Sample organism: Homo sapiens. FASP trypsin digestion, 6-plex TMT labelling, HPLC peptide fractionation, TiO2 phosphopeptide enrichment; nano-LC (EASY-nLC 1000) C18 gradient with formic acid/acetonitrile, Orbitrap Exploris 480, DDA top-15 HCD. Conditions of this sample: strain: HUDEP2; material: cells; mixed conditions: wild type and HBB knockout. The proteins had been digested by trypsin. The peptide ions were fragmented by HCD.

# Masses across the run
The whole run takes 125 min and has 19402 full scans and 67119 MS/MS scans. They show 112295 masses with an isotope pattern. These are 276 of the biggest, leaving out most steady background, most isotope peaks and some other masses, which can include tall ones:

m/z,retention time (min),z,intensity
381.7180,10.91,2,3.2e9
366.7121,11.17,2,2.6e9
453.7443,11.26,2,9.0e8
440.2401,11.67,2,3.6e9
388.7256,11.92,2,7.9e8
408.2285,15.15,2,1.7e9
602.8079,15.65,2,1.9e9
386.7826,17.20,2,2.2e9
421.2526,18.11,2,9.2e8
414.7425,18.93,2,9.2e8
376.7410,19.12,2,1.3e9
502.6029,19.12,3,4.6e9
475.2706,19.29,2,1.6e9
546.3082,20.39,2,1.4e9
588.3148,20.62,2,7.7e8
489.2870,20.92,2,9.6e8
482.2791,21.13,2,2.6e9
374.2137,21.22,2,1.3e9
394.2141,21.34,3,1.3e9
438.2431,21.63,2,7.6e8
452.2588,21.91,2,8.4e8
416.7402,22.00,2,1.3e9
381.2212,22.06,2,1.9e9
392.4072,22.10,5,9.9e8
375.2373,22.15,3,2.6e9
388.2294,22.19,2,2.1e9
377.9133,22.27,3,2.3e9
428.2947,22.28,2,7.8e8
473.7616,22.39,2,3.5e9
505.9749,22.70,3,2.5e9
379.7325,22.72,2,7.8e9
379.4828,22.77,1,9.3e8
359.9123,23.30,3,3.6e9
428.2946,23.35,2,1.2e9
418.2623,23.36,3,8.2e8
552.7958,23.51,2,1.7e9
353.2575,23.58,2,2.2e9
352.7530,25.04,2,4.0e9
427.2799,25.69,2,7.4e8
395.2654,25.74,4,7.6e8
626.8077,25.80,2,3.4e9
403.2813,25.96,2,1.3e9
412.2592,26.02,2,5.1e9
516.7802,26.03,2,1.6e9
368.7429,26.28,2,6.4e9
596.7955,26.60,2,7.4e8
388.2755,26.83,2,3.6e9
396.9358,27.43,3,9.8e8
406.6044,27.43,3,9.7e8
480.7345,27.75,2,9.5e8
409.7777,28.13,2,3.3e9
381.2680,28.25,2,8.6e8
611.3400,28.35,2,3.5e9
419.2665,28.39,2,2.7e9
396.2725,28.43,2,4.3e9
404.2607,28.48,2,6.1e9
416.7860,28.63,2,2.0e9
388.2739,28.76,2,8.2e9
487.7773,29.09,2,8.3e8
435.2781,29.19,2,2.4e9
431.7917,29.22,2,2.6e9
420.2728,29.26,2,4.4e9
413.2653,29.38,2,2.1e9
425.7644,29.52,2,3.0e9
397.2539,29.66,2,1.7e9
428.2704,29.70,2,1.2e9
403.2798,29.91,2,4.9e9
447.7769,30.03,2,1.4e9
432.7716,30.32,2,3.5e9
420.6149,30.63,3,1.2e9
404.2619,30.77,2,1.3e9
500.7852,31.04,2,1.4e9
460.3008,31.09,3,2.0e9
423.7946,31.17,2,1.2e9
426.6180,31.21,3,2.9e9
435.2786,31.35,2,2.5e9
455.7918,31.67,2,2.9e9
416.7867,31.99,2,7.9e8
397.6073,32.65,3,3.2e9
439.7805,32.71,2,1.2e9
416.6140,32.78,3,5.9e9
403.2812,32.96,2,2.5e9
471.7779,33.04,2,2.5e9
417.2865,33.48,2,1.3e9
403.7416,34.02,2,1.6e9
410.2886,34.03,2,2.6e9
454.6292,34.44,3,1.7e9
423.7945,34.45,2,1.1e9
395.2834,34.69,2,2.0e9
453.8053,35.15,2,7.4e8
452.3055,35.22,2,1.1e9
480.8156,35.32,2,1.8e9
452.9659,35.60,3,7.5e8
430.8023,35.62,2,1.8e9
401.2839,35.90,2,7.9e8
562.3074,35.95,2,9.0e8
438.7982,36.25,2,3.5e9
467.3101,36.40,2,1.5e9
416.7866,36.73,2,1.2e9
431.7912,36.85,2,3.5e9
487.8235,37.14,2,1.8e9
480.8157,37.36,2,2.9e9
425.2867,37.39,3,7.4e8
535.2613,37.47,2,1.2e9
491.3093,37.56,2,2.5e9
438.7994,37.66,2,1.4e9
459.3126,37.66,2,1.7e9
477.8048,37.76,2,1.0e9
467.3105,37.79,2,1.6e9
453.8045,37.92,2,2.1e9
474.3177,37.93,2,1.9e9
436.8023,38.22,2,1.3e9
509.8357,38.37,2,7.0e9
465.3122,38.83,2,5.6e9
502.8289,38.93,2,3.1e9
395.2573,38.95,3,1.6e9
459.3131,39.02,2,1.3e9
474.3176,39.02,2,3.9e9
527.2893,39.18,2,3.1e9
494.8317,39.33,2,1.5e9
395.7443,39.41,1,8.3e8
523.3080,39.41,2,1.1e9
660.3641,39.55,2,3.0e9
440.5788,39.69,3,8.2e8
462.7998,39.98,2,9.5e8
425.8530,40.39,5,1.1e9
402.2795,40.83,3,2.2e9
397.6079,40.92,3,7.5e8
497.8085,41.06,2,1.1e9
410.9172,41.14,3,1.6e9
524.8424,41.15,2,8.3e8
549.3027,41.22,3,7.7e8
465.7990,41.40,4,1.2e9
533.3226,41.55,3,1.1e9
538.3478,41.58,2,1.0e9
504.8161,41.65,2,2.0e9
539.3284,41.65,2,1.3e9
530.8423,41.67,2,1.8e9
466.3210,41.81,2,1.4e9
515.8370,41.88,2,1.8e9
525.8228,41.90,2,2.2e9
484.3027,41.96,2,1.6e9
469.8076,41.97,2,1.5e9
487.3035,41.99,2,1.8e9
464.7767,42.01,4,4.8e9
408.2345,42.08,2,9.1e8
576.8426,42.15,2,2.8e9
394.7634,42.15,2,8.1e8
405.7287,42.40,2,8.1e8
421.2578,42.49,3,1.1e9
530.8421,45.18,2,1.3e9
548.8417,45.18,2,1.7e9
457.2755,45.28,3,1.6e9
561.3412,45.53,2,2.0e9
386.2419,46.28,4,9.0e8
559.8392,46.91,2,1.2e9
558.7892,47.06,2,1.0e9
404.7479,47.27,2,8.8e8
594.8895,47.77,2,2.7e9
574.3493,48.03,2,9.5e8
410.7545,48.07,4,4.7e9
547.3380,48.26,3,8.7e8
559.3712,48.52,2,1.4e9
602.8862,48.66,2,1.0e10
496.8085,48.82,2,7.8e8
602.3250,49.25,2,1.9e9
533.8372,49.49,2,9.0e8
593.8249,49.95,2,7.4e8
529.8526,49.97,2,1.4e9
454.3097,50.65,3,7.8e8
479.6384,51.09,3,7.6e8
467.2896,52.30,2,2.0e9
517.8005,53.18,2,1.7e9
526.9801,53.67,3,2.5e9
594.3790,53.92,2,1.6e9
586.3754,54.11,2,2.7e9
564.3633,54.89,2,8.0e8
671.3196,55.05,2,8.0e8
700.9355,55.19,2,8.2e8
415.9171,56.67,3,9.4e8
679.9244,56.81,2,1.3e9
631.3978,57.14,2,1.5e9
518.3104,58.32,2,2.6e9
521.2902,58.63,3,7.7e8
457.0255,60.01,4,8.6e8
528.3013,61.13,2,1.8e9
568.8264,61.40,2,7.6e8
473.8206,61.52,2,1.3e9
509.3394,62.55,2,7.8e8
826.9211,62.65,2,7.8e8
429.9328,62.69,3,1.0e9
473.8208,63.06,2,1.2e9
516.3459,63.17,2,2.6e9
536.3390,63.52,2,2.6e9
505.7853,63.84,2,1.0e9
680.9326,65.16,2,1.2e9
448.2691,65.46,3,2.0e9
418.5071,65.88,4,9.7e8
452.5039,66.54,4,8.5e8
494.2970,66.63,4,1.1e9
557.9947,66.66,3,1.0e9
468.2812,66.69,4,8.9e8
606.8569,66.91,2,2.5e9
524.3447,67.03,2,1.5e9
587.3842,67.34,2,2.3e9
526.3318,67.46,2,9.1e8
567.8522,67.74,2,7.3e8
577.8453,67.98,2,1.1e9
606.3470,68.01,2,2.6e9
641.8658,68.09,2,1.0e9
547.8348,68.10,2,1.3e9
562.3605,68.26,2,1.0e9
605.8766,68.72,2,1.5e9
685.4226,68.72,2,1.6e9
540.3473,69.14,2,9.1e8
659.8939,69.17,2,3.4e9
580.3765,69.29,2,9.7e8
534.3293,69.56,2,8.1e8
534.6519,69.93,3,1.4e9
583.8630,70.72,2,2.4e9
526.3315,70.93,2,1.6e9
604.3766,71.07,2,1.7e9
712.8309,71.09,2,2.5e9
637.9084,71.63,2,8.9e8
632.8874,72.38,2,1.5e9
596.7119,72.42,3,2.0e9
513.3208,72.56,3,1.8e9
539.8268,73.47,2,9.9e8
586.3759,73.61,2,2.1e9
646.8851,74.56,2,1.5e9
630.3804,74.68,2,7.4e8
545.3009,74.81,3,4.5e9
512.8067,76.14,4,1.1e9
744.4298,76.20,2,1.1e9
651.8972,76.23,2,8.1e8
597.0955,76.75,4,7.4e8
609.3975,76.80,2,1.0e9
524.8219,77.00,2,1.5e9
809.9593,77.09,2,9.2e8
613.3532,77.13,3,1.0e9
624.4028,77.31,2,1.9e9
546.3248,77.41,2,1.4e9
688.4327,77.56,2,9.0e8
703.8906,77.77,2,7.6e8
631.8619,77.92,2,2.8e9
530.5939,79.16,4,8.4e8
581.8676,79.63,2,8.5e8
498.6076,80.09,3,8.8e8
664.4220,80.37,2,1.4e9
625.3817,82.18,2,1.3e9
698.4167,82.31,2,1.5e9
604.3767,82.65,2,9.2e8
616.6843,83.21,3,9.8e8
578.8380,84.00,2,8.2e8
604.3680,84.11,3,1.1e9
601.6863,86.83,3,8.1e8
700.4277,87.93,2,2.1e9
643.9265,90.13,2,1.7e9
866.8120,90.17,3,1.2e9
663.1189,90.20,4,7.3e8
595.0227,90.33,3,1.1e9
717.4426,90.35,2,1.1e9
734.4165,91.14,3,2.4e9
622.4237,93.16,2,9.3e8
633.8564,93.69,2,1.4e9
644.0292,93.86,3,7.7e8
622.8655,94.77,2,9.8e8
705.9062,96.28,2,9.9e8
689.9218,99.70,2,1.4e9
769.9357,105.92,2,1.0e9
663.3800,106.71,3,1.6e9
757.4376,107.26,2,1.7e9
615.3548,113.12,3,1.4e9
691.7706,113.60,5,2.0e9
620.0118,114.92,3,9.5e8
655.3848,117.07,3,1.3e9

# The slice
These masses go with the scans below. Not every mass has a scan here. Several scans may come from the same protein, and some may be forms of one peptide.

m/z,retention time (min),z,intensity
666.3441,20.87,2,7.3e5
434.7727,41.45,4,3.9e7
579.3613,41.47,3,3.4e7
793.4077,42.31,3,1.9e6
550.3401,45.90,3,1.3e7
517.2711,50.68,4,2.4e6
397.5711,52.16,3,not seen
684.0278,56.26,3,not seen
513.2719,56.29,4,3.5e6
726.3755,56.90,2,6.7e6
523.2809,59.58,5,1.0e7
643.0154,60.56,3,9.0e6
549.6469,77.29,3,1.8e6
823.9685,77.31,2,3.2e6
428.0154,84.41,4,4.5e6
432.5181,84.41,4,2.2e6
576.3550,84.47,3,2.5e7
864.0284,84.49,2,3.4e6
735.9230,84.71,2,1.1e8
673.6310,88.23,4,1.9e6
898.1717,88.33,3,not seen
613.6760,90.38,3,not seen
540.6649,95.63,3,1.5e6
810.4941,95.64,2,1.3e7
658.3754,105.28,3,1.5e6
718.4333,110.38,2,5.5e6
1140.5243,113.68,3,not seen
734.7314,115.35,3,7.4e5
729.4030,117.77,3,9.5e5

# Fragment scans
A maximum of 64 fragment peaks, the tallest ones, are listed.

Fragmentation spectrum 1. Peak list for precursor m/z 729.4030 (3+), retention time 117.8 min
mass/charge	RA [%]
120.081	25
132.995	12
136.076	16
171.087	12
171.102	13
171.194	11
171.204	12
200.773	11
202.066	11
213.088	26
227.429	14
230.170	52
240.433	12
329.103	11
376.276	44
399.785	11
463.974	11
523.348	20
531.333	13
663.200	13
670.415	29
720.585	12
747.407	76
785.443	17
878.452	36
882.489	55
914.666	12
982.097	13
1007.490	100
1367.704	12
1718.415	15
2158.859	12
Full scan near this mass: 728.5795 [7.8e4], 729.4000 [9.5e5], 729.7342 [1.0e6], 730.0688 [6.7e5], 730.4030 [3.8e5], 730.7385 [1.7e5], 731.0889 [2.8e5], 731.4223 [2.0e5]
Peak annotations: y1 +K(tmt) = 376.276, y2 +F = 523.348, y3 +F = 670.415, y4 +D = 785.443, y5 +P = 882.489, b3 +(tmt)-TSI = 531.333, b5 +TD = 747.407, b6 +M = 878.452, b7 +E = 1007.490, internal PD = 213.088, immonium F = 120.081, whole tag = 230.170
Potential peptides:
* (tmt)-TSITDMELALPDFFK(tmt) [99%]

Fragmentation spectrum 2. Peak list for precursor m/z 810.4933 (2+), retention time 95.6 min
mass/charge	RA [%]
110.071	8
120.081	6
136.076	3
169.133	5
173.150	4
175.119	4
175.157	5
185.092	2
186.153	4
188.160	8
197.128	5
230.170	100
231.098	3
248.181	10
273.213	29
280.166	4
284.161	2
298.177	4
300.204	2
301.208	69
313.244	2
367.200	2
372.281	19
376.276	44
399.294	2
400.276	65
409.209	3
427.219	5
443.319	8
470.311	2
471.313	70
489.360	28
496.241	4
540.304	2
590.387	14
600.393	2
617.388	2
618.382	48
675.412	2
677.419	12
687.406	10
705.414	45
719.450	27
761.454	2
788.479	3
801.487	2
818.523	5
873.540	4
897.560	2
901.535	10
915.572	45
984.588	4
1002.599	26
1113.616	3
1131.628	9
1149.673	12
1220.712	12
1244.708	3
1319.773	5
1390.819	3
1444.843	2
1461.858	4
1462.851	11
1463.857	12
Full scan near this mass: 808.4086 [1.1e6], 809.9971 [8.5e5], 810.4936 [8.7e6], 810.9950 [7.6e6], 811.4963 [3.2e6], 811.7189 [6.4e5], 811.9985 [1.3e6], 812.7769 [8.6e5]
Peak annotations: y1 +K(tmt) = 376.276, y2 +L = 489.360, y4 +TE = 719.450, y5 +V = 818.523, y6 +P = 915.572, y8 +FS = 1149.673, y9 +A = 1220.712, y10 +V = 1319.773, b1 +(tmt)-A = 301.208, b2 +V = 400.276, b3 +A = 471.313, b4 +F = 618.382, b5 +S = 705.414, b7 +PV = 901.535, b9 +TE = 1131.628, b10 +L = 1244.708, y3-H2O = 600.393, y6-H2O = 897.560, b5-H2O = 687.406, b9-H2O = 1113.616, a1 = 273.213, a2 = 372.281, a3 = 443.319, a4 = 590.387, a5 = 677.419, a7 = 873.540, precursor-H2O^2 = 801.487, internal PV-CO = 169.133, internal SP = 185.092, internal PV = 197.128, internal TE = 231.098, internal PVT-H2O = 280.166, internal SPV = 284.161, internal PVT = 298.177, internal PVTE = 427.219, internal PVTEL = 540.304, immonium F = 120.081, whole tag = 230.170
Potential peptides:
* (tmt)-AVAFSPVTELK(tmt) [99%]

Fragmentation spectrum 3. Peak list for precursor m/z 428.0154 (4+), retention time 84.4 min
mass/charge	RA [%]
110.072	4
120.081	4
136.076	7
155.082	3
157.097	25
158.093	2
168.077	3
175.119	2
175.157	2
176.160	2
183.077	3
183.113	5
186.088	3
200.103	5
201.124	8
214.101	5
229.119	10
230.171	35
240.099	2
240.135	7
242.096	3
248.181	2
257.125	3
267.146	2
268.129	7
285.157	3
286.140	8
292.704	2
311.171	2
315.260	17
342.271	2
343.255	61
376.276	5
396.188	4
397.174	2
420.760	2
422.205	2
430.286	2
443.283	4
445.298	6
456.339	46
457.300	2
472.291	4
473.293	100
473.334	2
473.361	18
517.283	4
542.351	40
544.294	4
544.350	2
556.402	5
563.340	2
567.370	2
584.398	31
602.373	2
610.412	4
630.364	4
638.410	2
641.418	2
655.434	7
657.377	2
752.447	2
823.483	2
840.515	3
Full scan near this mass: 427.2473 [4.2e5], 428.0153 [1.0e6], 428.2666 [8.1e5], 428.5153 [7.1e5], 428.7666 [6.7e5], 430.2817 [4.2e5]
Peak annotations: y1 +K(tmt) = 376.276, y2 +S(-h2o) = 445.298, y3 +P = 542.351, y4 +V = 641.418, b1 +(tmt)-L = 343.255, b2 +L = 456.339, b3 +Q = 584.398, b4 +A = 655.434, b6 +QG = 840.515, y5-H2O = 752.447, b3-NH3 = 567.370, b4-NH3 = 638.410, b6-NH3 = 823.483, a1 = 315.260, a3 = 556.402, internal GV = 157.097, internal QG-CO = 158.093, internal QG = 186.088, internal QA = 200.103, internal VE-CO = 201.124, internal VE = 229.119, internal AQG = 257.125, internal GVE-H2O = 268.129, internal QGV = 285.157, internal GVE = 286.140, whole tag = 230.171
Potential peptides:
* (tmt)-LLQAQGVEVPS(-h2o)K(tmt) [90%]

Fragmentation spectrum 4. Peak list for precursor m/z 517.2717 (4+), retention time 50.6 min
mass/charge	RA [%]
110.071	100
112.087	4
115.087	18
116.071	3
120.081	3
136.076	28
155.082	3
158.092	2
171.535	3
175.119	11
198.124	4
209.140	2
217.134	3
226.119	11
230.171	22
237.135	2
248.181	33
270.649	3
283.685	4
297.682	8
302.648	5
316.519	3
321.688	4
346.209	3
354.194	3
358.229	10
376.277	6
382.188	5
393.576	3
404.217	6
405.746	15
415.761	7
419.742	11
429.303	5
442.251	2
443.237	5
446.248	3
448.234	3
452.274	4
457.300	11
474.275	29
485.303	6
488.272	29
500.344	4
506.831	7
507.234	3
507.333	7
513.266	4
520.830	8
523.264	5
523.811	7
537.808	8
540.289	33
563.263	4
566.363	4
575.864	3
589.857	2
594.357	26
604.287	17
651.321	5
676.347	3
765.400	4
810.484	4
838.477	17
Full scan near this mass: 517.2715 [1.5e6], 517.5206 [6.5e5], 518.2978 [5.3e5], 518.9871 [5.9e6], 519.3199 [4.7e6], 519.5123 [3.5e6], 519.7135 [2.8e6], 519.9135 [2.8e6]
Peak annotations: y1 +R = 175.119, y4 +GM(ox)Q = 507.234, y5 +P = 604.287, y5^2 = 302.648, b1 +(tmt)-Q = 358.229, b2 +V = 457.300, b3 +H = 594.357, b3^2 = 297.682, b4^2 +P = 346.209, b5 +F = 838.477, b5^2 = 419.742, b6^2 +H = 488.272, b7^2 +V = 537.808, y1-NH3 = 158.092, y4-CH4SO = 443.237, y5-CH4SO = 540.289, y5-CH4SO^2 = 270.649, y7-CH4SO = 765.400, a2 = 429.303, a3 = 566.363, a5 = 810.484, internal PG = 155.082, internal PQ-CO = 198.124, internal VH-CO = 209.140, internal PQ = 226.119, internal VH = 237.135, internal HPF = 382.188, immonium H = 110.071, immonium R-NH3 = 112.087, immonium F = 120.081, immonium Y = 136.076, whole tag = 230.171
Potential peptides:
* (tmt)-QVHPFHVYPQPGM(ox)QR [99%]

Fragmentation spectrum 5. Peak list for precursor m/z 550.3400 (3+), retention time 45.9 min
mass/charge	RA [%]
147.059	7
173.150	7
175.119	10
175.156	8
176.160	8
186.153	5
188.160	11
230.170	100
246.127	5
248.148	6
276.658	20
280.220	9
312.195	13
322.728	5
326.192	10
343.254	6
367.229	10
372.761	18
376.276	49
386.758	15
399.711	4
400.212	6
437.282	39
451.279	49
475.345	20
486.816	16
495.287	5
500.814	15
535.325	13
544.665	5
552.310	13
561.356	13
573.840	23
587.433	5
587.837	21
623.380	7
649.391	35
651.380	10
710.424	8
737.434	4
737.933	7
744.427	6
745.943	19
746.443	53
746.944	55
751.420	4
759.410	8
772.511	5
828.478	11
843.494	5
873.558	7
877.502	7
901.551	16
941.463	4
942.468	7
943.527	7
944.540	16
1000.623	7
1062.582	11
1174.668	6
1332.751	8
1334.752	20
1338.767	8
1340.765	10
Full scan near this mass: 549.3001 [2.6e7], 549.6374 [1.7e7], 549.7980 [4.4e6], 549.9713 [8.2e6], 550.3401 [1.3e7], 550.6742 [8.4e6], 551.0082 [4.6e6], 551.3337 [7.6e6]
Peak annotations: y1 +K[+229.1629] = 376.276, y2 +V = 475.345, y3 +C[+71.0371] = 649.391, y5 +EV = 877.502, y7 +GQ = 1062.582, b1 +[+229.1629]-K[+229.1629] = 587.433, b2^2 +G = 322.728, b3 +Q = 772.511, b3^2 = 386.758, b4 +E = 901.551, b4^2 = 451.279, b5 +V = 1000.623, b5^2 = 500.814, b6 +C[+71.0371] = 1174.668, b6^2 = 587.837, a4 = 873.558, precursor-NH3^3 = 544.665, whole tag = 230.170
Potential peptides:
* [+229.1629]-K[+229.1629]GQEVC[+71.0371]VK[+229.1629] [90%]

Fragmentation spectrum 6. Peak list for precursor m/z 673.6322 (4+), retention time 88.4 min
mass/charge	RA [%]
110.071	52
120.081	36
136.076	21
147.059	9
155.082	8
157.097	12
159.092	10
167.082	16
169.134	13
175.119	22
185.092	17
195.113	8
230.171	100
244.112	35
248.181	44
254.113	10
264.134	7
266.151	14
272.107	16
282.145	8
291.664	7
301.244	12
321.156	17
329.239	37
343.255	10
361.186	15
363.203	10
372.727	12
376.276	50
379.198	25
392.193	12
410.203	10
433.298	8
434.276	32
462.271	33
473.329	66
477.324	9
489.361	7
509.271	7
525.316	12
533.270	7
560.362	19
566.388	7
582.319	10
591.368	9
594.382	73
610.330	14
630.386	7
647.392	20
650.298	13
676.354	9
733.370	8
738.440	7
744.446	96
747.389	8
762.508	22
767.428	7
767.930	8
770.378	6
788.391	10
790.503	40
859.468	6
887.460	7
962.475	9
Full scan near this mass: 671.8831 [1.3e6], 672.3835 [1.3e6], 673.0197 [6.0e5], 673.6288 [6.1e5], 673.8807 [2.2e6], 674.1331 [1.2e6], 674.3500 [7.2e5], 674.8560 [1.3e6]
Peak annotations: y1 +K[+229.1629] = 376.276, y2 +P = 473.329, y3 +S = 560.362, y4 +S = 647.392, y5 +P = 744.446, y5^2 = 372.727, y14^2 = 767.428, b1 +[+229.1629]-V = 329.239, b4 +PPA = 594.382, b6 +PV = 790.503, a1 = 301.244, a4 = 566.388, a6 = 762.508, internal PPS-H2O = 264.134, internal PPA = 266.151, internal PPS = 282.145, internal PPAP = 363.203, internal PPPS = 379.198, internal PGPSA = 410.203, internal PPAPV = 462.271, internal PGPSAV = 509.271, internal PPPSPG = 533.270, internal PC[+71.0371]PPPS = 650.298, whole tag = 230.171, y14^2+i = 767.930
Potential peptides:
* [+229.1629]-VPPAPVPC[+71.0371]PPPSPGPSAVPSSPK[+229.1629] [90%]

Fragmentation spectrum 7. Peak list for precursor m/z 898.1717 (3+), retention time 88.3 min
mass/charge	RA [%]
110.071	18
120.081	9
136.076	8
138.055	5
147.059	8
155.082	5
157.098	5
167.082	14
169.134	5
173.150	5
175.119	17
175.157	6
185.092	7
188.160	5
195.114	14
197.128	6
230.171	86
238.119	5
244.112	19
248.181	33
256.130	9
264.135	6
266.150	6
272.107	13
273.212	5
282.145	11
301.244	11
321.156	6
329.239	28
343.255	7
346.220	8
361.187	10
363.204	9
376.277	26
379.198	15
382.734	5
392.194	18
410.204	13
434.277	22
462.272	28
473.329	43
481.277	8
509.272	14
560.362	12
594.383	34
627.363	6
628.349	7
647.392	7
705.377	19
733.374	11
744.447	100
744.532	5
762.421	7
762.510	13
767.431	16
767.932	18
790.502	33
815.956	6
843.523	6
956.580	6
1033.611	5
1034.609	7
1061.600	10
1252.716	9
Peak annotations: y1 +K[+229.1629] = 376.277, y2 +P = 473.329, y3 +S = 560.362, y4 +S = 647.392, y5 +P = 744.447, y6 +V = 843.523, y11 = 1252.716, y14^2 +PPS = 767.431, y15^2 +P = 815.956, b1 +[+229.1629]-V = 329.239, b4 +PPA = 594.383, b6 +PV = 790.502, b8 +PC[+71.0371] = 1061.600, a1 = 301.244, a6 = 762.510, a8 = 1033.611, internal PSA-H2O = 238.119, internal PSA = 256.130, internal PPS-H2O = 264.135, internal PPA = 266.150, internal PPS = 282.145, internal PPAP = 363.204, internal PPPS = 379.198, internal PGPSA = 410.204, internal PPAPV = 462.272, internal PGPSAV = 509.272, whole tag = 230.171, y14^2+i = 767.932, a8+i = 1034.609
Potential peptides:
* [+229.1629]-VPPAPVPC[+71.0371]PPPSPGPSAVPSSPK[+229.1629] selected as M+1 [90%]

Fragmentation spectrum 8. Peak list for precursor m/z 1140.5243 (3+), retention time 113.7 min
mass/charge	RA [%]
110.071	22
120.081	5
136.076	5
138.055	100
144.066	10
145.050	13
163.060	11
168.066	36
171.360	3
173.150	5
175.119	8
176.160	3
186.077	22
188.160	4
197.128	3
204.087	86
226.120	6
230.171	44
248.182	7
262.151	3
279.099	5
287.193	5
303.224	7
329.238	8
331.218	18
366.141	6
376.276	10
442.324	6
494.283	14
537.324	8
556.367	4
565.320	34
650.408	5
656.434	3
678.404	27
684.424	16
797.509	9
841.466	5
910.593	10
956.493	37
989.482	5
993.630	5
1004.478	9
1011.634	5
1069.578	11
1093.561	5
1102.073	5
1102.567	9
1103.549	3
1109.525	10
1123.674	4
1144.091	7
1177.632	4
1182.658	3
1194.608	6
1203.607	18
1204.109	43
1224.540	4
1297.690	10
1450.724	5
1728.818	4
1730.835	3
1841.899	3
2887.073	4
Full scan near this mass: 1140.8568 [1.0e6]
Peak annotations: y1 +R = 175.119, y2 +S = 262.151, b1 +(tmt)-T = 331.218, b2 +Y = 494.283, b3 +A = 565.320, b4 +I = 678.404, b5 +Y = 841.466, b6 +D = 956.493, b7 +L = 1069.578, b8 +L = 1182.658, b9 +D = 1297.690, a1 = 303.224, a3 = 537.324, a4 = 650.408, HexNAc fragment oxonium = 138.055, HexNAc fragment oxonium = 144.066, HexNAc-2H2O oxonium = 168.066, HexNAc-H2O oxonium = 186.077, HexNAc oxonium = 204.087, HexHexNAc oxonium = 366.141, Y0^2 = 1102.073, Y1^2 = 1203.607, internal YD = 279.099, immonium Y = 136.076, whole tag = 230.171, Y0^2+i = 1102.567, Y1^2+i = 1204.109
Potential peptides:
* (tmt)-TYAIYDLLDTAMIN(HexNAc2Hex5)NSR [90%]

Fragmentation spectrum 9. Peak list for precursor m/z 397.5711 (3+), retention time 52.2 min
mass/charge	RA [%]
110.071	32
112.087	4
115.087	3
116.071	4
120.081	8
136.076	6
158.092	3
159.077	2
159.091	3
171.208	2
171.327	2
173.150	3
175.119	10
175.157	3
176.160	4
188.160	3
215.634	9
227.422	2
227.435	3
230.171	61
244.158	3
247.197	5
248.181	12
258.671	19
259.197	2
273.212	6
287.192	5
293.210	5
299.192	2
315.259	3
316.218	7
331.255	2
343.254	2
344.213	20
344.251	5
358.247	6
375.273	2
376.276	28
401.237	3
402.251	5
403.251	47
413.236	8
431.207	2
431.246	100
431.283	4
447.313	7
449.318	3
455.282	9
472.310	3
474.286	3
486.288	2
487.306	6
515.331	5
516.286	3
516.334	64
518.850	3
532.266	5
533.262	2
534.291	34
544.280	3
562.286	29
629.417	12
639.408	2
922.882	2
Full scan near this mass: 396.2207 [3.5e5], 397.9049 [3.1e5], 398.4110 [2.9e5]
Peak annotations: y1 +K(tmt) = 376.276, y3 +GT(-h2o) = 516.334, y3^2 = 258.671, y4 +L = 629.417, b1 +(tmt)-G = 287.192, b2 +G = 344.213, b3 +S = 431.246, b4 +M = 562.286, b3-H2O = 413.236, b4-H2O = 544.280, a1 = 259.197, a2 = 316.218, a3 = 403.251, a4 = 534.291, whole tag = 230.171
Potential peptides:
* (tmt)-GGSMLGT(-h2o)K(tmt) [85%]

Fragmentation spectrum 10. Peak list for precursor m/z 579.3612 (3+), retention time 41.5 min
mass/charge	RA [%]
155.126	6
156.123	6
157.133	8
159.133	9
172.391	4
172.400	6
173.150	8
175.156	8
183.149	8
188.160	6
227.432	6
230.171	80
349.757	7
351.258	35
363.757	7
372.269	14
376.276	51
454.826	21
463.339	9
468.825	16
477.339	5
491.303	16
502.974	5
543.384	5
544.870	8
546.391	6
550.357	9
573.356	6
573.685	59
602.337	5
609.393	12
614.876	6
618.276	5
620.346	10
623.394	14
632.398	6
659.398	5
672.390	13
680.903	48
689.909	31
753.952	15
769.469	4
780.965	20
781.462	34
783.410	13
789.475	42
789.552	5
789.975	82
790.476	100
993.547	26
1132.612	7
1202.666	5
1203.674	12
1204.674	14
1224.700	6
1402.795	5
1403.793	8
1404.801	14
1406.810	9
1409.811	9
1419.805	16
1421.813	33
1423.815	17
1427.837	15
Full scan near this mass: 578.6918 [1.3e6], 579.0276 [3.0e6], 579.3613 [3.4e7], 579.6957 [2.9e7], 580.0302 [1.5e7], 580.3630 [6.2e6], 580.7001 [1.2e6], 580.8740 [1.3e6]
Peak annotations: y1 +K(tmt) = 376.276, y2 +D = 491.303, y3 +E = 620.346, y4 +Y = 783.410, y6 +PI = 993.547, b2^2 +(tmt)-K(tmt)R = 372.269, b4^2 +PI = 477.339, b6^2 +YE = 623.394, b7^2 +D = 680.903, y3-H2O = 602.337, y7-NH3 = 1132.612, b2-NH3^2 = 363.757, b4-NH3^2 = 468.825, b5-NH3^2 = 550.357, b6-NH3^2 = 614.876, b7-NH3^2 = 672.390, precursor-H2O^3 = 573.356, precursor-NH3^3 = 573.685, internal PIYED = 618.276, whole tag = 230.171
Potential peptides:
* (tmt)-K(tmt)RPIYEDK(tmt) [99%]

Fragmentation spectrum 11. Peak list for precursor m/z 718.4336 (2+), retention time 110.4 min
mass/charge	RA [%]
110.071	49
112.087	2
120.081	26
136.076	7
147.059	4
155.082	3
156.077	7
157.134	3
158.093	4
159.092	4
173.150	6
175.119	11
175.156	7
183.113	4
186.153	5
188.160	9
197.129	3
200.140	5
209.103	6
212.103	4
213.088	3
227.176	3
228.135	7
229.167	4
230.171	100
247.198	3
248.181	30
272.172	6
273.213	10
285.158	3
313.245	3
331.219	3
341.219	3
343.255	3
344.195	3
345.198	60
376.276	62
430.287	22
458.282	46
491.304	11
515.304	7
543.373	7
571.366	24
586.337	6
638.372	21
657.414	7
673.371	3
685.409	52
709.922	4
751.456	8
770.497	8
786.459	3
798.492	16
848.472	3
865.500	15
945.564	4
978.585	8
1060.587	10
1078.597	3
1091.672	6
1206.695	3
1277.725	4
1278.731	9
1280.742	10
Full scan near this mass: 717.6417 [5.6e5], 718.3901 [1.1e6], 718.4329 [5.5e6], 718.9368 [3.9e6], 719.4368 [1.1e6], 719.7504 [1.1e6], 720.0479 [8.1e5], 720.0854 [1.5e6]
Peak annotations: y1 +K(tmt) = 376.276, y2 +D = 491.304, y3 +F = 638.372, y4 +I = 751.456, y5 +N = 865.500, y6 +I = 978.585, y7 +L = 1091.672, b1 +(tmt)-D = 345.198, b2 +L = 458.282, b3 +I = 571.366, b4 +N = 685.409, b5 +I = 798.492, b6 +F = 945.564, b7 +D = 1060.587, y5-NH3 = 848.472, a2 = 430.287, a3 = 543.373, a4 = 657.414, a5 = 770.497, precursor-NH3^2 = 709.922, internal IN-CO = 200.140, internal LI = 227.176, internal IN = 228.135, internal LIN = 341.219, immonium F = 120.081, whole tag = 230.171
Potential peptides:
* (tmt)-DLINIFDK(tmt) [99%]

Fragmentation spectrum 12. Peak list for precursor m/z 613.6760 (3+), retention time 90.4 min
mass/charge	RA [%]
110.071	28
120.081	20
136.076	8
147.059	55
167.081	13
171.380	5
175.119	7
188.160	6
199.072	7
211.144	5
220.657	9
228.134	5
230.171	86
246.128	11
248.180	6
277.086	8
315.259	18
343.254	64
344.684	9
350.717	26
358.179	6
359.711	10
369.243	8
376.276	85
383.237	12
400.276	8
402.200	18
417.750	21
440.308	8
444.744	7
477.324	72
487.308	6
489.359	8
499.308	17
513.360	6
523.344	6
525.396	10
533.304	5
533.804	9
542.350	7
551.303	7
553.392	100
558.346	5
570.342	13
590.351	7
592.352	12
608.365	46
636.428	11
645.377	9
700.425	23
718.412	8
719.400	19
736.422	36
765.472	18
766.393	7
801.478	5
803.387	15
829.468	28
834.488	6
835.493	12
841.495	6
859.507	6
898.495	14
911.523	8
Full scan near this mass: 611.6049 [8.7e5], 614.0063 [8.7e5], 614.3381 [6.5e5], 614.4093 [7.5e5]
Peak annotations: y1 +K[+229.1629] = 376.276, y2 +T = 477.324, y3 +M = 608.365, y4 +Q = 736.422, y5 +V = 835.493, b1 +[+229.1629]-L = 343.254, b2 +P = 440.308, b3 +L = 553.392, b4 +M[+15.9949] = 700.425, b5 +E = 829.468, y3-H2O = 590.351, y4-H2O = 718.412, y4-NH3 = 719.400, y4-H2O^2 = 359.711, b4-CH4SO = 636.428, b5-CH4SO = 765.472, a1 = 315.259, a3 = 525.396, a5 = 801.478, internal PL = 211.144, internal VQ = 228.134, internal M[+15.9949]E = 277.086, internal PLM[+15.9949] = 358.179, whole tag = 230.171
Potential peptides:
* [+229.1629]-LPLM[+15.9949]EC[+71.0371]VQMTK[+229.1629] selected as M+1 [90%]

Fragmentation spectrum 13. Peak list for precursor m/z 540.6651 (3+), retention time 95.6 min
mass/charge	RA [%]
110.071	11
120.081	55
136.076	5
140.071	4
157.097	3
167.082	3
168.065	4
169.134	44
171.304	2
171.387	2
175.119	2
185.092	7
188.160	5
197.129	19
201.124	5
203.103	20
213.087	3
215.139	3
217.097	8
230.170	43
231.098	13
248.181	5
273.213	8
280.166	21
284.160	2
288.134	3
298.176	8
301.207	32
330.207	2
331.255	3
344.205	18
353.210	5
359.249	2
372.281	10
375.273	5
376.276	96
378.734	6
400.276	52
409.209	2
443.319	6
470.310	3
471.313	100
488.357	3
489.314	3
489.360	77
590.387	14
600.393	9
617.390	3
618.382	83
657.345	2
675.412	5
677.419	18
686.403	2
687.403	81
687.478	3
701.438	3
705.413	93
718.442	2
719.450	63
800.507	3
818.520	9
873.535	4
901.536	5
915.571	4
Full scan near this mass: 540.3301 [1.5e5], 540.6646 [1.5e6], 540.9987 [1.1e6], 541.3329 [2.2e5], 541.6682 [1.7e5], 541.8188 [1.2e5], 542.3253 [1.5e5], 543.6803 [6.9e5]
Same neutral mass as scan 2, at another charge and at about the same time. Recurring here: that scan's b4, b5, b7, y1, y2, y4, y5 and y6.
Peak annotations: y1 +K(tmt) = 376.276, y2 +L = 489.360, y4 +TE = 719.450, y5 +V = 818.520, y6 +P = 915.571, b1 +(tmt)-A = 301.207, b2 +V = 400.276, b3 +A = 471.313, b4 +F = 618.382, b5 +S = 705.413, b7 +PV = 901.536, y1-NH3 = 359.249, y3-H2O = 600.393, y4-H2O = 701.438, y5-H2O = 800.507, b5-H2O = 687.403, a1 = 273.213, a2 = 372.281, a3 = 443.319, a4 = 590.387, a5 = 677.419, a7 = 873.535, internal SP-CO = 157.097, internal SP-H2O = 167.082, internal PV-CO = 169.134, internal SP = 185.092, internal PV = 197.129, internal VT = 201.124, internal TE-CO = 203.103, internal TE-H2O = 213.087, internal TE = 231.098, internal PVT-H2O = 280.166, internal SPV = 284.160, internal PVT = 298.176, immonium F = 120.081, whole tag = 230.170
Potential peptides:
* (tmt)-AVAFSPVTELK(tmt) [99%]

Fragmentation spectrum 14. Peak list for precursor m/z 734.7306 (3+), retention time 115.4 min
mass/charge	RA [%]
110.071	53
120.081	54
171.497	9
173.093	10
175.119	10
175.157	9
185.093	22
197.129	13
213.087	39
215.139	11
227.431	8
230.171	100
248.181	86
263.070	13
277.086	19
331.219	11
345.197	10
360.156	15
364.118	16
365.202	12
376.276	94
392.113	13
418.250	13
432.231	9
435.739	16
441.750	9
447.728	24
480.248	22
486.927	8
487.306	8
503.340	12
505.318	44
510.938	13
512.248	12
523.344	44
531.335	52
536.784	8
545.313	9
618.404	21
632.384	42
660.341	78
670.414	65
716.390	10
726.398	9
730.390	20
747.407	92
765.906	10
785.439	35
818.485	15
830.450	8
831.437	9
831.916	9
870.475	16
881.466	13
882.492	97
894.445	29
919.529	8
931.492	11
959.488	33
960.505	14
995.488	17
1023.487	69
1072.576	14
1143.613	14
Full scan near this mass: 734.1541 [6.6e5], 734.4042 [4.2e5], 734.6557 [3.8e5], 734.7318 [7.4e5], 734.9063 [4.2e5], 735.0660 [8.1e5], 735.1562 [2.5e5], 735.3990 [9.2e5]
Relative to scan 1, the neutral mass is about 15.98 Da heavier. Shared peaks include scan 1's b3, b5, y1, y2, y3, y4 and y5. Moved by the same mass: scan 1's b6 to 894.445, b7 to 1023.487.
Peak annotations: y1 +K(tmt) = 376.276, y2 +F = 523.344, y3 +F = 670.414, y4 +D = 785.439, y5 +P = 882.492, y5^2 = 441.750, b1 +(tmt)-T = 331.219, b2 +S = 418.250, b3 +I = 531.335, b4 +T = 632.384, b5 +D = 747.407, b6 +M(ox) = 894.445, b7 +E = 1023.487, b6-CH4SO = 830.450, b7-CH4SO = 959.488, b8-CH4SO = 1072.576, b9-CH4SO = 1143.613, a3 = 503.340, a7 = 995.488, internal PD-CO = 185.093, internal IT-H2O = 197.129, internal PD = 213.087, internal IT = 215.139, internal DM(ox) = 263.070, internal M(ox)E = 277.086, internal PDF = 360.156, internal TDM(ox) = 364.118, internal DM(ox)E = 392.113, immonium F = 120.081, whole tag = 230.171
Potential peptides:
* (tmt)-TSITDM(ox)ELALPDFFK(tmt) [99%]

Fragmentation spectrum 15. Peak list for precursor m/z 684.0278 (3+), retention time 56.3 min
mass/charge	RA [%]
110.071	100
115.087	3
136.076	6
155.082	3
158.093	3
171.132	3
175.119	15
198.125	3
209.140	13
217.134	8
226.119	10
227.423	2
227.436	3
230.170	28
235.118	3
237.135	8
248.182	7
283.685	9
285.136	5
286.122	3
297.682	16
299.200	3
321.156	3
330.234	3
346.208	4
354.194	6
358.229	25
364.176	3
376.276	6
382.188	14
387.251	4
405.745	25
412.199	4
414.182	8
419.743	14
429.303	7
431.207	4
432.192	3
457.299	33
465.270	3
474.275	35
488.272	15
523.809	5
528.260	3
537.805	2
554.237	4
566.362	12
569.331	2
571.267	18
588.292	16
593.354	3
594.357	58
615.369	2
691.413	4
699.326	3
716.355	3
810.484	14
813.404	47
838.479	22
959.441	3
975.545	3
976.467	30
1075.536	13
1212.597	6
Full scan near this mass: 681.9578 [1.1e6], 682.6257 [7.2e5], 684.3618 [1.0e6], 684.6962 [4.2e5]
Relative to scan 4, the neutral mass is about 16.00 Da lighter. Shared peaks include scan 4's b3, b3^2, b4^2, b5, b5^2, b6^2, b7^2 and y1. Shifted by that mass: that scan's y5 to 588.292.
Peak annotations: y1 +R = 175.119, y5 = 588.292, y6 +Q = 716.355, y7 +P = 813.404, y8 +Y = 976.467, y9 +V = 1075.536, y10 +H = 1212.597, b1 +(tmt)-Q = 358.229, b2 +V = 457.299, b3 +H = 594.357, b3^2 = 297.682, b4 +P = 691.413, b4^2 = 346.208, b5 +F = 838.479, b5^2 = 419.743, b6 +H = 975.545, b6^2 = 488.272, b7^2 +V = 537.805, y1-NH3 = 158.093, y5-NH3 = 571.267, y6-NH3 = 699.326, y8-NH3 = 959.441, a1 = 330.234, a2 = 429.303, a3 = 566.362, a5 = 810.484, internal PG = 155.082, internal PQ-CO = 198.125, internal VH-CO = 209.140, internal PQ = 226.119, internal HP = 235.118, internal VH = 237.135, internal FH = 285.136, internal PGM = 286.122, internal HPF = 382.188, internal QPGM = 414.182, immonium H = 110.071, immonium Y = 136.076, whole tag = 230.170
Potential peptides:
* (tmt)-QVHPFHVYPQPGMQR [99%]

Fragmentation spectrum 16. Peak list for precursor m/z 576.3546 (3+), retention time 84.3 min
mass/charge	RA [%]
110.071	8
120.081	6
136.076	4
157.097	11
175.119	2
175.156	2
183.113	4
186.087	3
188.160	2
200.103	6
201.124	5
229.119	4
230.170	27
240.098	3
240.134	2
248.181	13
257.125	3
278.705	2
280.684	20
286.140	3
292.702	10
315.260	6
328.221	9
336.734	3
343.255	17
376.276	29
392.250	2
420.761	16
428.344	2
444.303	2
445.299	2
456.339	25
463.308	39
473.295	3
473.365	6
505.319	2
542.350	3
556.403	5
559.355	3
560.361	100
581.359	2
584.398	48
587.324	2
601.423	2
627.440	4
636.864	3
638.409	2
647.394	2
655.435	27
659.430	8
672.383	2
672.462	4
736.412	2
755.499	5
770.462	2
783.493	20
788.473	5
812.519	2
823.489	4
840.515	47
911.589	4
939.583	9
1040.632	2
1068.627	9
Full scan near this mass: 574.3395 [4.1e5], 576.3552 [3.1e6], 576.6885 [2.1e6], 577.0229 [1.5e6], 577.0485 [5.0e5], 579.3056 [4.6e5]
Relative to scan 3, this peptide measures about 18.01 Da heavier. The peaks in common include scan 3's b1, b2, b3, b4, b6 and y1. Moved by the same mass: that scan's y2 to 463.308, y3 to 560.361, y4 to 659.430.
Peak annotations: y1 +K(tmt) = 376.276, y2 +S = 463.308, y3 +P = 560.361, y3^2 = 280.684, y4 +V = 659.430, y5 +E = 788.473, b1 +(tmt)-L = 343.255, b2 +L = 456.339, b3 +Q = 584.398, b4 +A = 655.435, b5 +Q = 783.493, b6 +G = 840.515, b7 +V = 939.583, b8 +E = 1068.627, y2-H2O = 445.299, y3-H2O = 542.350, y5-H2O = 770.462, b4-NH3 = 638.409, b6-NH3 = 823.489, a1 = 315.260, a2 = 428.344, a3 = 556.403, a4 = 627.440, a5 = 755.499, a6 = 812.519, a7 = 911.589, a8 = 1040.632, internal GV = 157.097, internal QG = 186.087, internal QA = 200.103, internal VE-CO = 201.124, internal VE = 229.119, internal AQG = 257.125, internal GVE = 286.140, whole tag = 230.170
Potential peptides:
* (tmt)-LLQAQGVEVPSK(tmt) [99%]

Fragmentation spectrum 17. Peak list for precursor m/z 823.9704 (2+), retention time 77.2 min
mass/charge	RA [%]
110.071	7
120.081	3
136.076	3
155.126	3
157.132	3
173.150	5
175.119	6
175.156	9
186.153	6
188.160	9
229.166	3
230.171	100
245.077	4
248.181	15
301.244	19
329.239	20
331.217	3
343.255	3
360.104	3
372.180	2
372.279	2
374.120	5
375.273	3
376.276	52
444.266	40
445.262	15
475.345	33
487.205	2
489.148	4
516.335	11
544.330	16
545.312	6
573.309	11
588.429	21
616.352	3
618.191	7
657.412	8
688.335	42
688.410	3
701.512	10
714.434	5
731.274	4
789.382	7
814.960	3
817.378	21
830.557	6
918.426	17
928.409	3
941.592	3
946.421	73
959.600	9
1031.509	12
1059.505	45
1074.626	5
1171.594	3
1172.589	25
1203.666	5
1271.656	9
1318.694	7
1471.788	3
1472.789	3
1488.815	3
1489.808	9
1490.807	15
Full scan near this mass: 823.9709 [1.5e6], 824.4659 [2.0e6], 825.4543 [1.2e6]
Peak annotations: y1 +K(tmt) = 376.276, y2 +V = 475.345, y3 +I = 588.429, y4 +I = 701.512, y5 +E = 830.557, y6 +E = 959.600, y7 +D = 1074.626, y8 +E = 1203.666, y9 +D = 1318.694, b1 +(tmt)-V = 329.239, b2 +D = 444.266, b3 +E = 573.309, b4 +D = 688.335, b5 +E = 817.378, b6 +E = 946.421, b7 +I = 1059.505, b8 +I = 1172.589, b9 +V = 1271.656, y6-H2O = 941.592, b6-H2O = 928.409, a1 = 301.244, a3 = 545.312, a5 = 789.382, a6 = 918.426, a7 = 1031.509, precursor-H2O^2 = 814.960, internal DE = 245.077, internal DED = 360.104, internal EDE = 374.120, internal DEEI = 487.205, internal DEDE = 489.148, whole tag = 230.171
Potential peptides:
* (tmt)-VDEDEEIIVK(tmt) [99%]

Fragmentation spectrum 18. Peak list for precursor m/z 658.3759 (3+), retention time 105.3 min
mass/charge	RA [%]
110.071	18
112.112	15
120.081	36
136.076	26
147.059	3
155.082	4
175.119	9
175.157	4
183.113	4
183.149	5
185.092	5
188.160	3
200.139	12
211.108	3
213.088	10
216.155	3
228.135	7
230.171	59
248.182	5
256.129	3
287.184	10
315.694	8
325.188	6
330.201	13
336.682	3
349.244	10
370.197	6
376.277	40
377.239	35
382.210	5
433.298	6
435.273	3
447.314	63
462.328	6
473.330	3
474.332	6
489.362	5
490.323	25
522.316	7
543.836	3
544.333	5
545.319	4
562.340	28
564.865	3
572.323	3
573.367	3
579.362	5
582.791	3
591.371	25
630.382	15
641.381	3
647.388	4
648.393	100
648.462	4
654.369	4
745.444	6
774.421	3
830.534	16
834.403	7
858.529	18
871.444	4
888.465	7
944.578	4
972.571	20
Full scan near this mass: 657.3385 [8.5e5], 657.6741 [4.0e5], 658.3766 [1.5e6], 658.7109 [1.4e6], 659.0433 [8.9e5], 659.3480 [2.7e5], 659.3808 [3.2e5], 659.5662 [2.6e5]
Peak annotations: y1 +K(tmt) = 376.277, y2 +A = 447.314, y3 +D = 562.340, y4^2 +P = 330.201, y5 +D = 774.421, y6 +N = 888.465, b1 +(tmt)-F = 377.239, b2 +L = 490.323, b3 +T = 591.371, b4 +G = 648.393, b5 +P = 745.444, b6 +L = 858.529, b7 +N = 972.571, y3-H2O = 544.333, y3-NH3 = 545.319, y4-H2O = 641.381, y6-NH3 = 871.444, y10-H2O^2 = 654.369, b3-H2O = 573.367, b4-H2O = 630.382, a1 = 349.244, a2 = 462.328, a6 = 830.534, a7 = 944.578, internal GP = 155.082, internal DP-CO = 185.092, internal LN-CO = 200.139, internal DP = 213.088, internal LN = 228.135, internal TGP = 256.129, internal PLN = 325.188, internal GPLN = 382.210, immonium F = 120.081, whole tag = 230.171
Potential peptides:
* (tmt)-FLTGPLNLNDPDAK(tmt) [99%]

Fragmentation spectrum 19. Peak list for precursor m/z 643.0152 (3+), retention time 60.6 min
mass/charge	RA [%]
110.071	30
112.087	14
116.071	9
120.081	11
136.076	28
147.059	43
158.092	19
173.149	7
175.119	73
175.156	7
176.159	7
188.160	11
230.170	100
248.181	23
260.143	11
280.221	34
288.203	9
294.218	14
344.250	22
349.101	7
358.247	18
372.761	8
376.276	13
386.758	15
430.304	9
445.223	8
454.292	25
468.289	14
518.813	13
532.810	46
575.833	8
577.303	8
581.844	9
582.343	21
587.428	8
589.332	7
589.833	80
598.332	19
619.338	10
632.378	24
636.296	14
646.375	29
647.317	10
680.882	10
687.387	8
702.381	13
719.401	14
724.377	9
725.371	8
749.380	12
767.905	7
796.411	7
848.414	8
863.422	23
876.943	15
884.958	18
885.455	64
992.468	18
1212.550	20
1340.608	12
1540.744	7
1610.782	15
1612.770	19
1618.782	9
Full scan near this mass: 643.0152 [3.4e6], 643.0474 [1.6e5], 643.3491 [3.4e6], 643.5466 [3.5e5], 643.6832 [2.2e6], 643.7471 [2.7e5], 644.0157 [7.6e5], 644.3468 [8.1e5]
Peak annotations: y1 +R = 175.119, y2 +L = 288.203, y4 +C[+71.0371]C[+71.0371] = 636.296, y5 +L = 749.380, y6 +N = 863.422, y7 +E = 992.468, y9 +GY = 1212.550, y10 +Q = 1340.608, b1 +[+229.1629]-K[+229.1629] = 587.428, b1^2 = 294.218, b2^2 +Q = 358.247, b3^2 +G = 386.758, b4^2 +Y = 468.289, b5^2 +E = 532.810, b6^2 +N = 589.833, b7^2 +L = 646.375, y1-NH3 = 158.092, y3-NH3 = 445.223, immonium R-NH3 = 112.087, immonium Y = 136.076, whole tag = 230.170
Potential peptides:
* [+229.1629]-K[+229.1629]QGYENLC[+71.0371]C[+71.0371]LR [90%]

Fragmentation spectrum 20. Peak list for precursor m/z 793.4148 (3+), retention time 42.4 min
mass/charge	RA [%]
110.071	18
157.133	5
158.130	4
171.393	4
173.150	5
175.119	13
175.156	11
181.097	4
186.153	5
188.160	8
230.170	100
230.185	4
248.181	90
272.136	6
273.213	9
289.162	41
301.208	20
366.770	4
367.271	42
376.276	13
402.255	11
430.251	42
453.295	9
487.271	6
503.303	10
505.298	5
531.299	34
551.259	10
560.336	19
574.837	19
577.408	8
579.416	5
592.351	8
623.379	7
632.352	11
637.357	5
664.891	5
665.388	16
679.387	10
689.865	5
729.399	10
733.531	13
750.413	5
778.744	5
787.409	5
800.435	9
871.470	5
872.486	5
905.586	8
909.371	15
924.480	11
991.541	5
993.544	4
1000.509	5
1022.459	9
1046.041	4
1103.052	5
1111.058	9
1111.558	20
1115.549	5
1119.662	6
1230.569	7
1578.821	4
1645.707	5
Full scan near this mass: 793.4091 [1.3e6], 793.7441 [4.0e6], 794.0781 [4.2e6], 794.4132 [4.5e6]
Peak annotations: y1 +K(tmt) = 376.276, y2 +K(tmt) = 733.531, y2^2 = 367.271, y4 +GD = 905.586, y4^2 = 453.295, y6^2 +NE = 574.837, y7^2 +D = 632.352, y8^2 +D = 689.865, y13^2 = 924.480, b1 +(tmt)-A = 301.208, b2 +E = 430.251, b3 +T = 531.299, b5 +PT = 729.399, b6 +A = 800.435, b7 +A = 871.470, b8 +E = 1000.509, b9 +D = 1115.549, b10 +D = 1230.569, b14 = 1645.707, a1 = 273.213, a2 = 402.255, a3 = 503.303, precursor-H2O^3 = 787.409, whole tag = 230.170
Potential peptides:
* (tmt)-AETPTAAEDDNEGDK(tmt)K(tmt) [99%]

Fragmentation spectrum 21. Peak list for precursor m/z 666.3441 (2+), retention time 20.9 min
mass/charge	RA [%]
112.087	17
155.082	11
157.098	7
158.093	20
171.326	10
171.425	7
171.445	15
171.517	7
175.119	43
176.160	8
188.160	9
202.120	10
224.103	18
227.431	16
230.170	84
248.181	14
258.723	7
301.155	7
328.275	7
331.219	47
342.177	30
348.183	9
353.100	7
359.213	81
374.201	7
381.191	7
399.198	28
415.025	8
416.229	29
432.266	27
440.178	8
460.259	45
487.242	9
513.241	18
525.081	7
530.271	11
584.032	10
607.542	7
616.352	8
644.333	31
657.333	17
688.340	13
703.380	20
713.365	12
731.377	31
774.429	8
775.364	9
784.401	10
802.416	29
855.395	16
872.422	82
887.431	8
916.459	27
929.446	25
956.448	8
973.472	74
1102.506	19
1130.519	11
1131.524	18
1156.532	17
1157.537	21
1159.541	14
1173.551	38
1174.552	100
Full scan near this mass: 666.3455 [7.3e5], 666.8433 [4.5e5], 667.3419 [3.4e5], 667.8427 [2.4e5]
Peak annotations: y1 +R = 175.119, y4 +GPS = 416.229, y5 +N = 530.271, y6^2 +A = 301.155, y7 +S = 688.340, y8 +S = 775.364, y9 +P = 872.422, y10^2 +T = 487.242, b1 +(tmt)-E = 359.213, b2 +T = 460.259, b4 +PS = 644.333, b5 +S = 731.377, b6 +A = 802.416, b7 +N = 916.459, b8 +G = 973.472, y1-NH3 = 158.093, y3-NH3 = 342.177, y4-NH3 = 399.198, y5-NH3 = 513.241, y9-NH3 = 855.395, b5-H2O = 713.365, b6-H2O = 784.401, b8-NH3 = 956.448, a1 = 331.219, a2 = 432.266, a4 = 616.352, a5 = 703.380, precursor-H2O^2 = 657.333, internal GP = 155.082, immonium R-NH3 = 112.087, whole tag = 230.170
Potential peptides:
* (tmt)-ETPSSANGPSR [99%]

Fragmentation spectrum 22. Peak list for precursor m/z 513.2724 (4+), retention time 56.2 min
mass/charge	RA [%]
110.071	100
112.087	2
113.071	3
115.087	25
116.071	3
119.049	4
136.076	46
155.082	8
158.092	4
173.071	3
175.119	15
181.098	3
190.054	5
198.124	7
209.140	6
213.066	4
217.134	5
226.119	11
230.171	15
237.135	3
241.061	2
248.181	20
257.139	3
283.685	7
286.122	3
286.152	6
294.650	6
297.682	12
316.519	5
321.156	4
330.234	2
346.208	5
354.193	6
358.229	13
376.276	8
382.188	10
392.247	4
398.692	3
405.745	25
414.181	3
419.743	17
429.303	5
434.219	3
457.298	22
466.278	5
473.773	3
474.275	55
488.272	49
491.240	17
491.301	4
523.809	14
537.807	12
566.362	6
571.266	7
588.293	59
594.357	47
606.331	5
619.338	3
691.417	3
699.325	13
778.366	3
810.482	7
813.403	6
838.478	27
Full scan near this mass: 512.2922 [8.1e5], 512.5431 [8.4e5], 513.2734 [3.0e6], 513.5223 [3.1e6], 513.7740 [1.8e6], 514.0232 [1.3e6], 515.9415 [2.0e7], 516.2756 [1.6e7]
The same neutral mass as scan 15, at another charge and at about the same time. The peaks in common include that scan's b4^2, b5, b5^2, b6^2, b7^2, y1, y5 and y7.
Peak annotations: y1 +R = 175.119, y3 +MQ = 434.219, y4 +G = 491.240, y5 +P = 588.293, y5^2 = 294.650, y7 +PQ = 813.403, b1 +(tmt)-Q = 358.229, b2 +V = 457.298, b3 +H = 594.357, b3^2 = 297.682, b4^2 +P = 346.208, b5 +F = 838.478, b5^2 = 419.743, b6^2 +H = 488.272, b7^2 +V = 537.807, b8^2 +Y = 619.338, y1-NH3 = 158.092, y2-NH3 = 286.152, y5-NH3 = 571.266, y6-NH3 = 699.325, y7-NH3^2 = 398.692, a1 = 330.234, a2 = 429.303, a3 = 566.362, a5 = 810.482, internal PG = 155.082, internal PQ-CO = 198.124, internal VH-CO = 209.140, internal PQ = 226.119, internal VH = 237.135, internal PGM = 286.122, internal HPF = 382.188, internal QPGM = 414.181, immonium H = 110.071, immonium R-NH3 = 112.087, immonium Y = 136.076, whole tag = 230.171
Potential peptides:
* (tmt)-QVHPFHVYPQPGMQR [99%]

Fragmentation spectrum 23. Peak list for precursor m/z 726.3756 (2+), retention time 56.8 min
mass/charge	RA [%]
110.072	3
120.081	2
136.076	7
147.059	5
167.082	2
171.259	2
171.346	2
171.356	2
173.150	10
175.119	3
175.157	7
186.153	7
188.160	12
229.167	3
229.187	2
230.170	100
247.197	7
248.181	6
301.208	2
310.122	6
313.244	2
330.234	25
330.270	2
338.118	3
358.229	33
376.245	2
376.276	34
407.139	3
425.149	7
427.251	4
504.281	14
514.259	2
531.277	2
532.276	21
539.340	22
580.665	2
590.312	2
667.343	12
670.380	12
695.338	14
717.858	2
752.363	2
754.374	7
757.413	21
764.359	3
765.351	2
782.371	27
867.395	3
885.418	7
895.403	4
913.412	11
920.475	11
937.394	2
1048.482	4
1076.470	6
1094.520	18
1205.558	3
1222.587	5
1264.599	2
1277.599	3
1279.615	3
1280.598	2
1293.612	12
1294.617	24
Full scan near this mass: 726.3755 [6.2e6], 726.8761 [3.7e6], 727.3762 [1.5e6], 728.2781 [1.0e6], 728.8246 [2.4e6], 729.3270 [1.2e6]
Peak annotations: y1 +K[+229.1629] = 376.276, y2 +Y = 539.340, y3 +M = 670.380, y4 +S = 757.413, y5 +Y = 920.475, y6 +C[+71.0371] = 1094.520, b1 +[+229.1629]-Q = 358.229, b2 +C[+71.0371] = 532.276, b3 +Y = 695.338, b4 +S = 782.371, b5 +M = 913.412, b6 +Y = 1076.470, b4-H2O = 764.359, b4-NH3 = 765.351, b5-H2O = 895.403, a1 = 330.234, a2 = 504.281, a3 = 667.343, a4 = 754.374, a5 = 885.418, a6 = 1048.482, precursor-NH3^2 = 717.858, internal C[+71.0371]Y-CO = 310.122, internal C[+71.0371]Y = 338.118, internal C[+71.0371]YS-H2O = 407.139, internal C[+71.0371]YS = 425.149, immonium Y = 136.076, whole tag = 230.170
Potential peptides:
* [+229.1629]-QC[+71.0371]YSMYK[+229.1629] [90%]

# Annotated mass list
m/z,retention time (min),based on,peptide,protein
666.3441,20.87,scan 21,(tmt)-ETPSSANGPSR,BAG3
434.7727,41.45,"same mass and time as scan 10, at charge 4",(tmt)-K(tmt)RPIYEDK(tmt),EIF5B
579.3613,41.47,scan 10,(tmt)-K(tmt)RPIYEDK(tmt),EIF5B
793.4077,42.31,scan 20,(tmt)-AETPTAAEDDNEGDK(tmt)K(tmt),EIF5B
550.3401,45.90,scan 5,[+229.1629]-K[+229.1629]GQEVC[+71.0371]VK[+229.1629],EIF5B
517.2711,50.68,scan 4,(tmt)-QVHPFHVYPQPGM(ox)QR,BAG3
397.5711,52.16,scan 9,(tmt)-GGSMLGT(-h2o)K(tmt),PFKL
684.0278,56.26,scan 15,(tmt)-QVHPFHVYPQPGMQR,BAG3
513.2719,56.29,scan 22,(tmt)-QVHPFHVYPQPGMQR,BAG3
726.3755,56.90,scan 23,[+229.1629]-QC[+71.0371]YSMYK[+229.1629],CCZ1
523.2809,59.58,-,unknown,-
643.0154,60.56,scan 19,[+229.1629]-K[+229.1629]QGYENLC[+71.0371]C[+71.0371]LR,BUD31
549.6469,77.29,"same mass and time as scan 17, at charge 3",(tmt)-VDEDEEIIVK(tmt),CCZ1
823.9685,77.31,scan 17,(tmt)-VDEDEEIIVK(tmt),CCZ1
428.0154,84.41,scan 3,(tmt)-LLQAQGVEVPS(-h2o)K(tmt),EIF5B
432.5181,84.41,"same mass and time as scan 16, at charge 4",(tmt)-LLQAQGVEVPSK(tmt),EIF5B
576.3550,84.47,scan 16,(tmt)-LLQAQGVEVPSK(tmt),EIF5B
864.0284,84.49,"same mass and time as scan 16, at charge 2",(tmt)-LLQAQGVEVPSK(tmt),EIF5B
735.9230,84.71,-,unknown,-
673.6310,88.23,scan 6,[+229.1629]-VPPAPVPC[+71.0371]PPPSPGPSAVPSSPK[+229.1629],BAG3
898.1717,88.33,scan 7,[+229.1629]-VPPAPVPC[+71.0371]PPPSPGPSAVPSSPK[+229.1629] selected as M+1,BAG3
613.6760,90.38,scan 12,[+229.1629]-LPLM[+15.9949]EC[+71.0371]VQMTK[+229.1629] selected as M+1,PFKL
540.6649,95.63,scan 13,(tmt)-AVAFSPVTELK(tmt),PFKL
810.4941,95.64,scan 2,(tmt)-AVAFSPVTELK(tmt),PFKL
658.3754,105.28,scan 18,(tmt)-FLTGPLNLNDPDAK(tmt),CCZ1
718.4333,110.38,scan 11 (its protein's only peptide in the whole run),(tmt)-DLINIFDK(tmt),RRN3 (rests on one peptide)
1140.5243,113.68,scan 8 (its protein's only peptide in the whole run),(tmt)-TYAIYDLLDTAMIN(HexNAc2Hex5)NSR,PIGT (rests on one peptide)
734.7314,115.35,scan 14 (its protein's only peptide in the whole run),(tmt)-TSITDM(ox)ELALPDFFK(tmt),CRTAP (rests on one peptide)
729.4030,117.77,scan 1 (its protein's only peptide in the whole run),(tmt)-TSITDMELALPDFFK(tmt),CRTAP (rests on one peptide)

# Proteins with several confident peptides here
- Scans 2, 9, 12 and 13: 3 peptides of ATP-dependent 6-phosphofructokinase, liver type (PFKL, P17858). These scans cover residues 346-356, 462-469 and 716-726 of its 780 residues.
- Scans 3, 5, 10, 16 and 20: 4 peptides of Eukaryotic translation initiation factor 5B (EIF5B, O60841). These scans cover residues 299-314, 425-436, 442-449 and 1153-1160 of its 1220 residues.
- Scans 4, 6, 7, 15, 21 and 22: 3 peptides of BAG family molecular chaperone regulator 3 (BAG3, O95817). These scans cover residues 61-71, 107-121 and 366-388 of its 575 residues.
- Scans 17, 18 and 23: 3 peptides of Vacuolar fusion protein CCZ1 homolog (CCZ1, P86791). These scans cover residues 140-146, 282-295 and 423-432 of its 482 residues.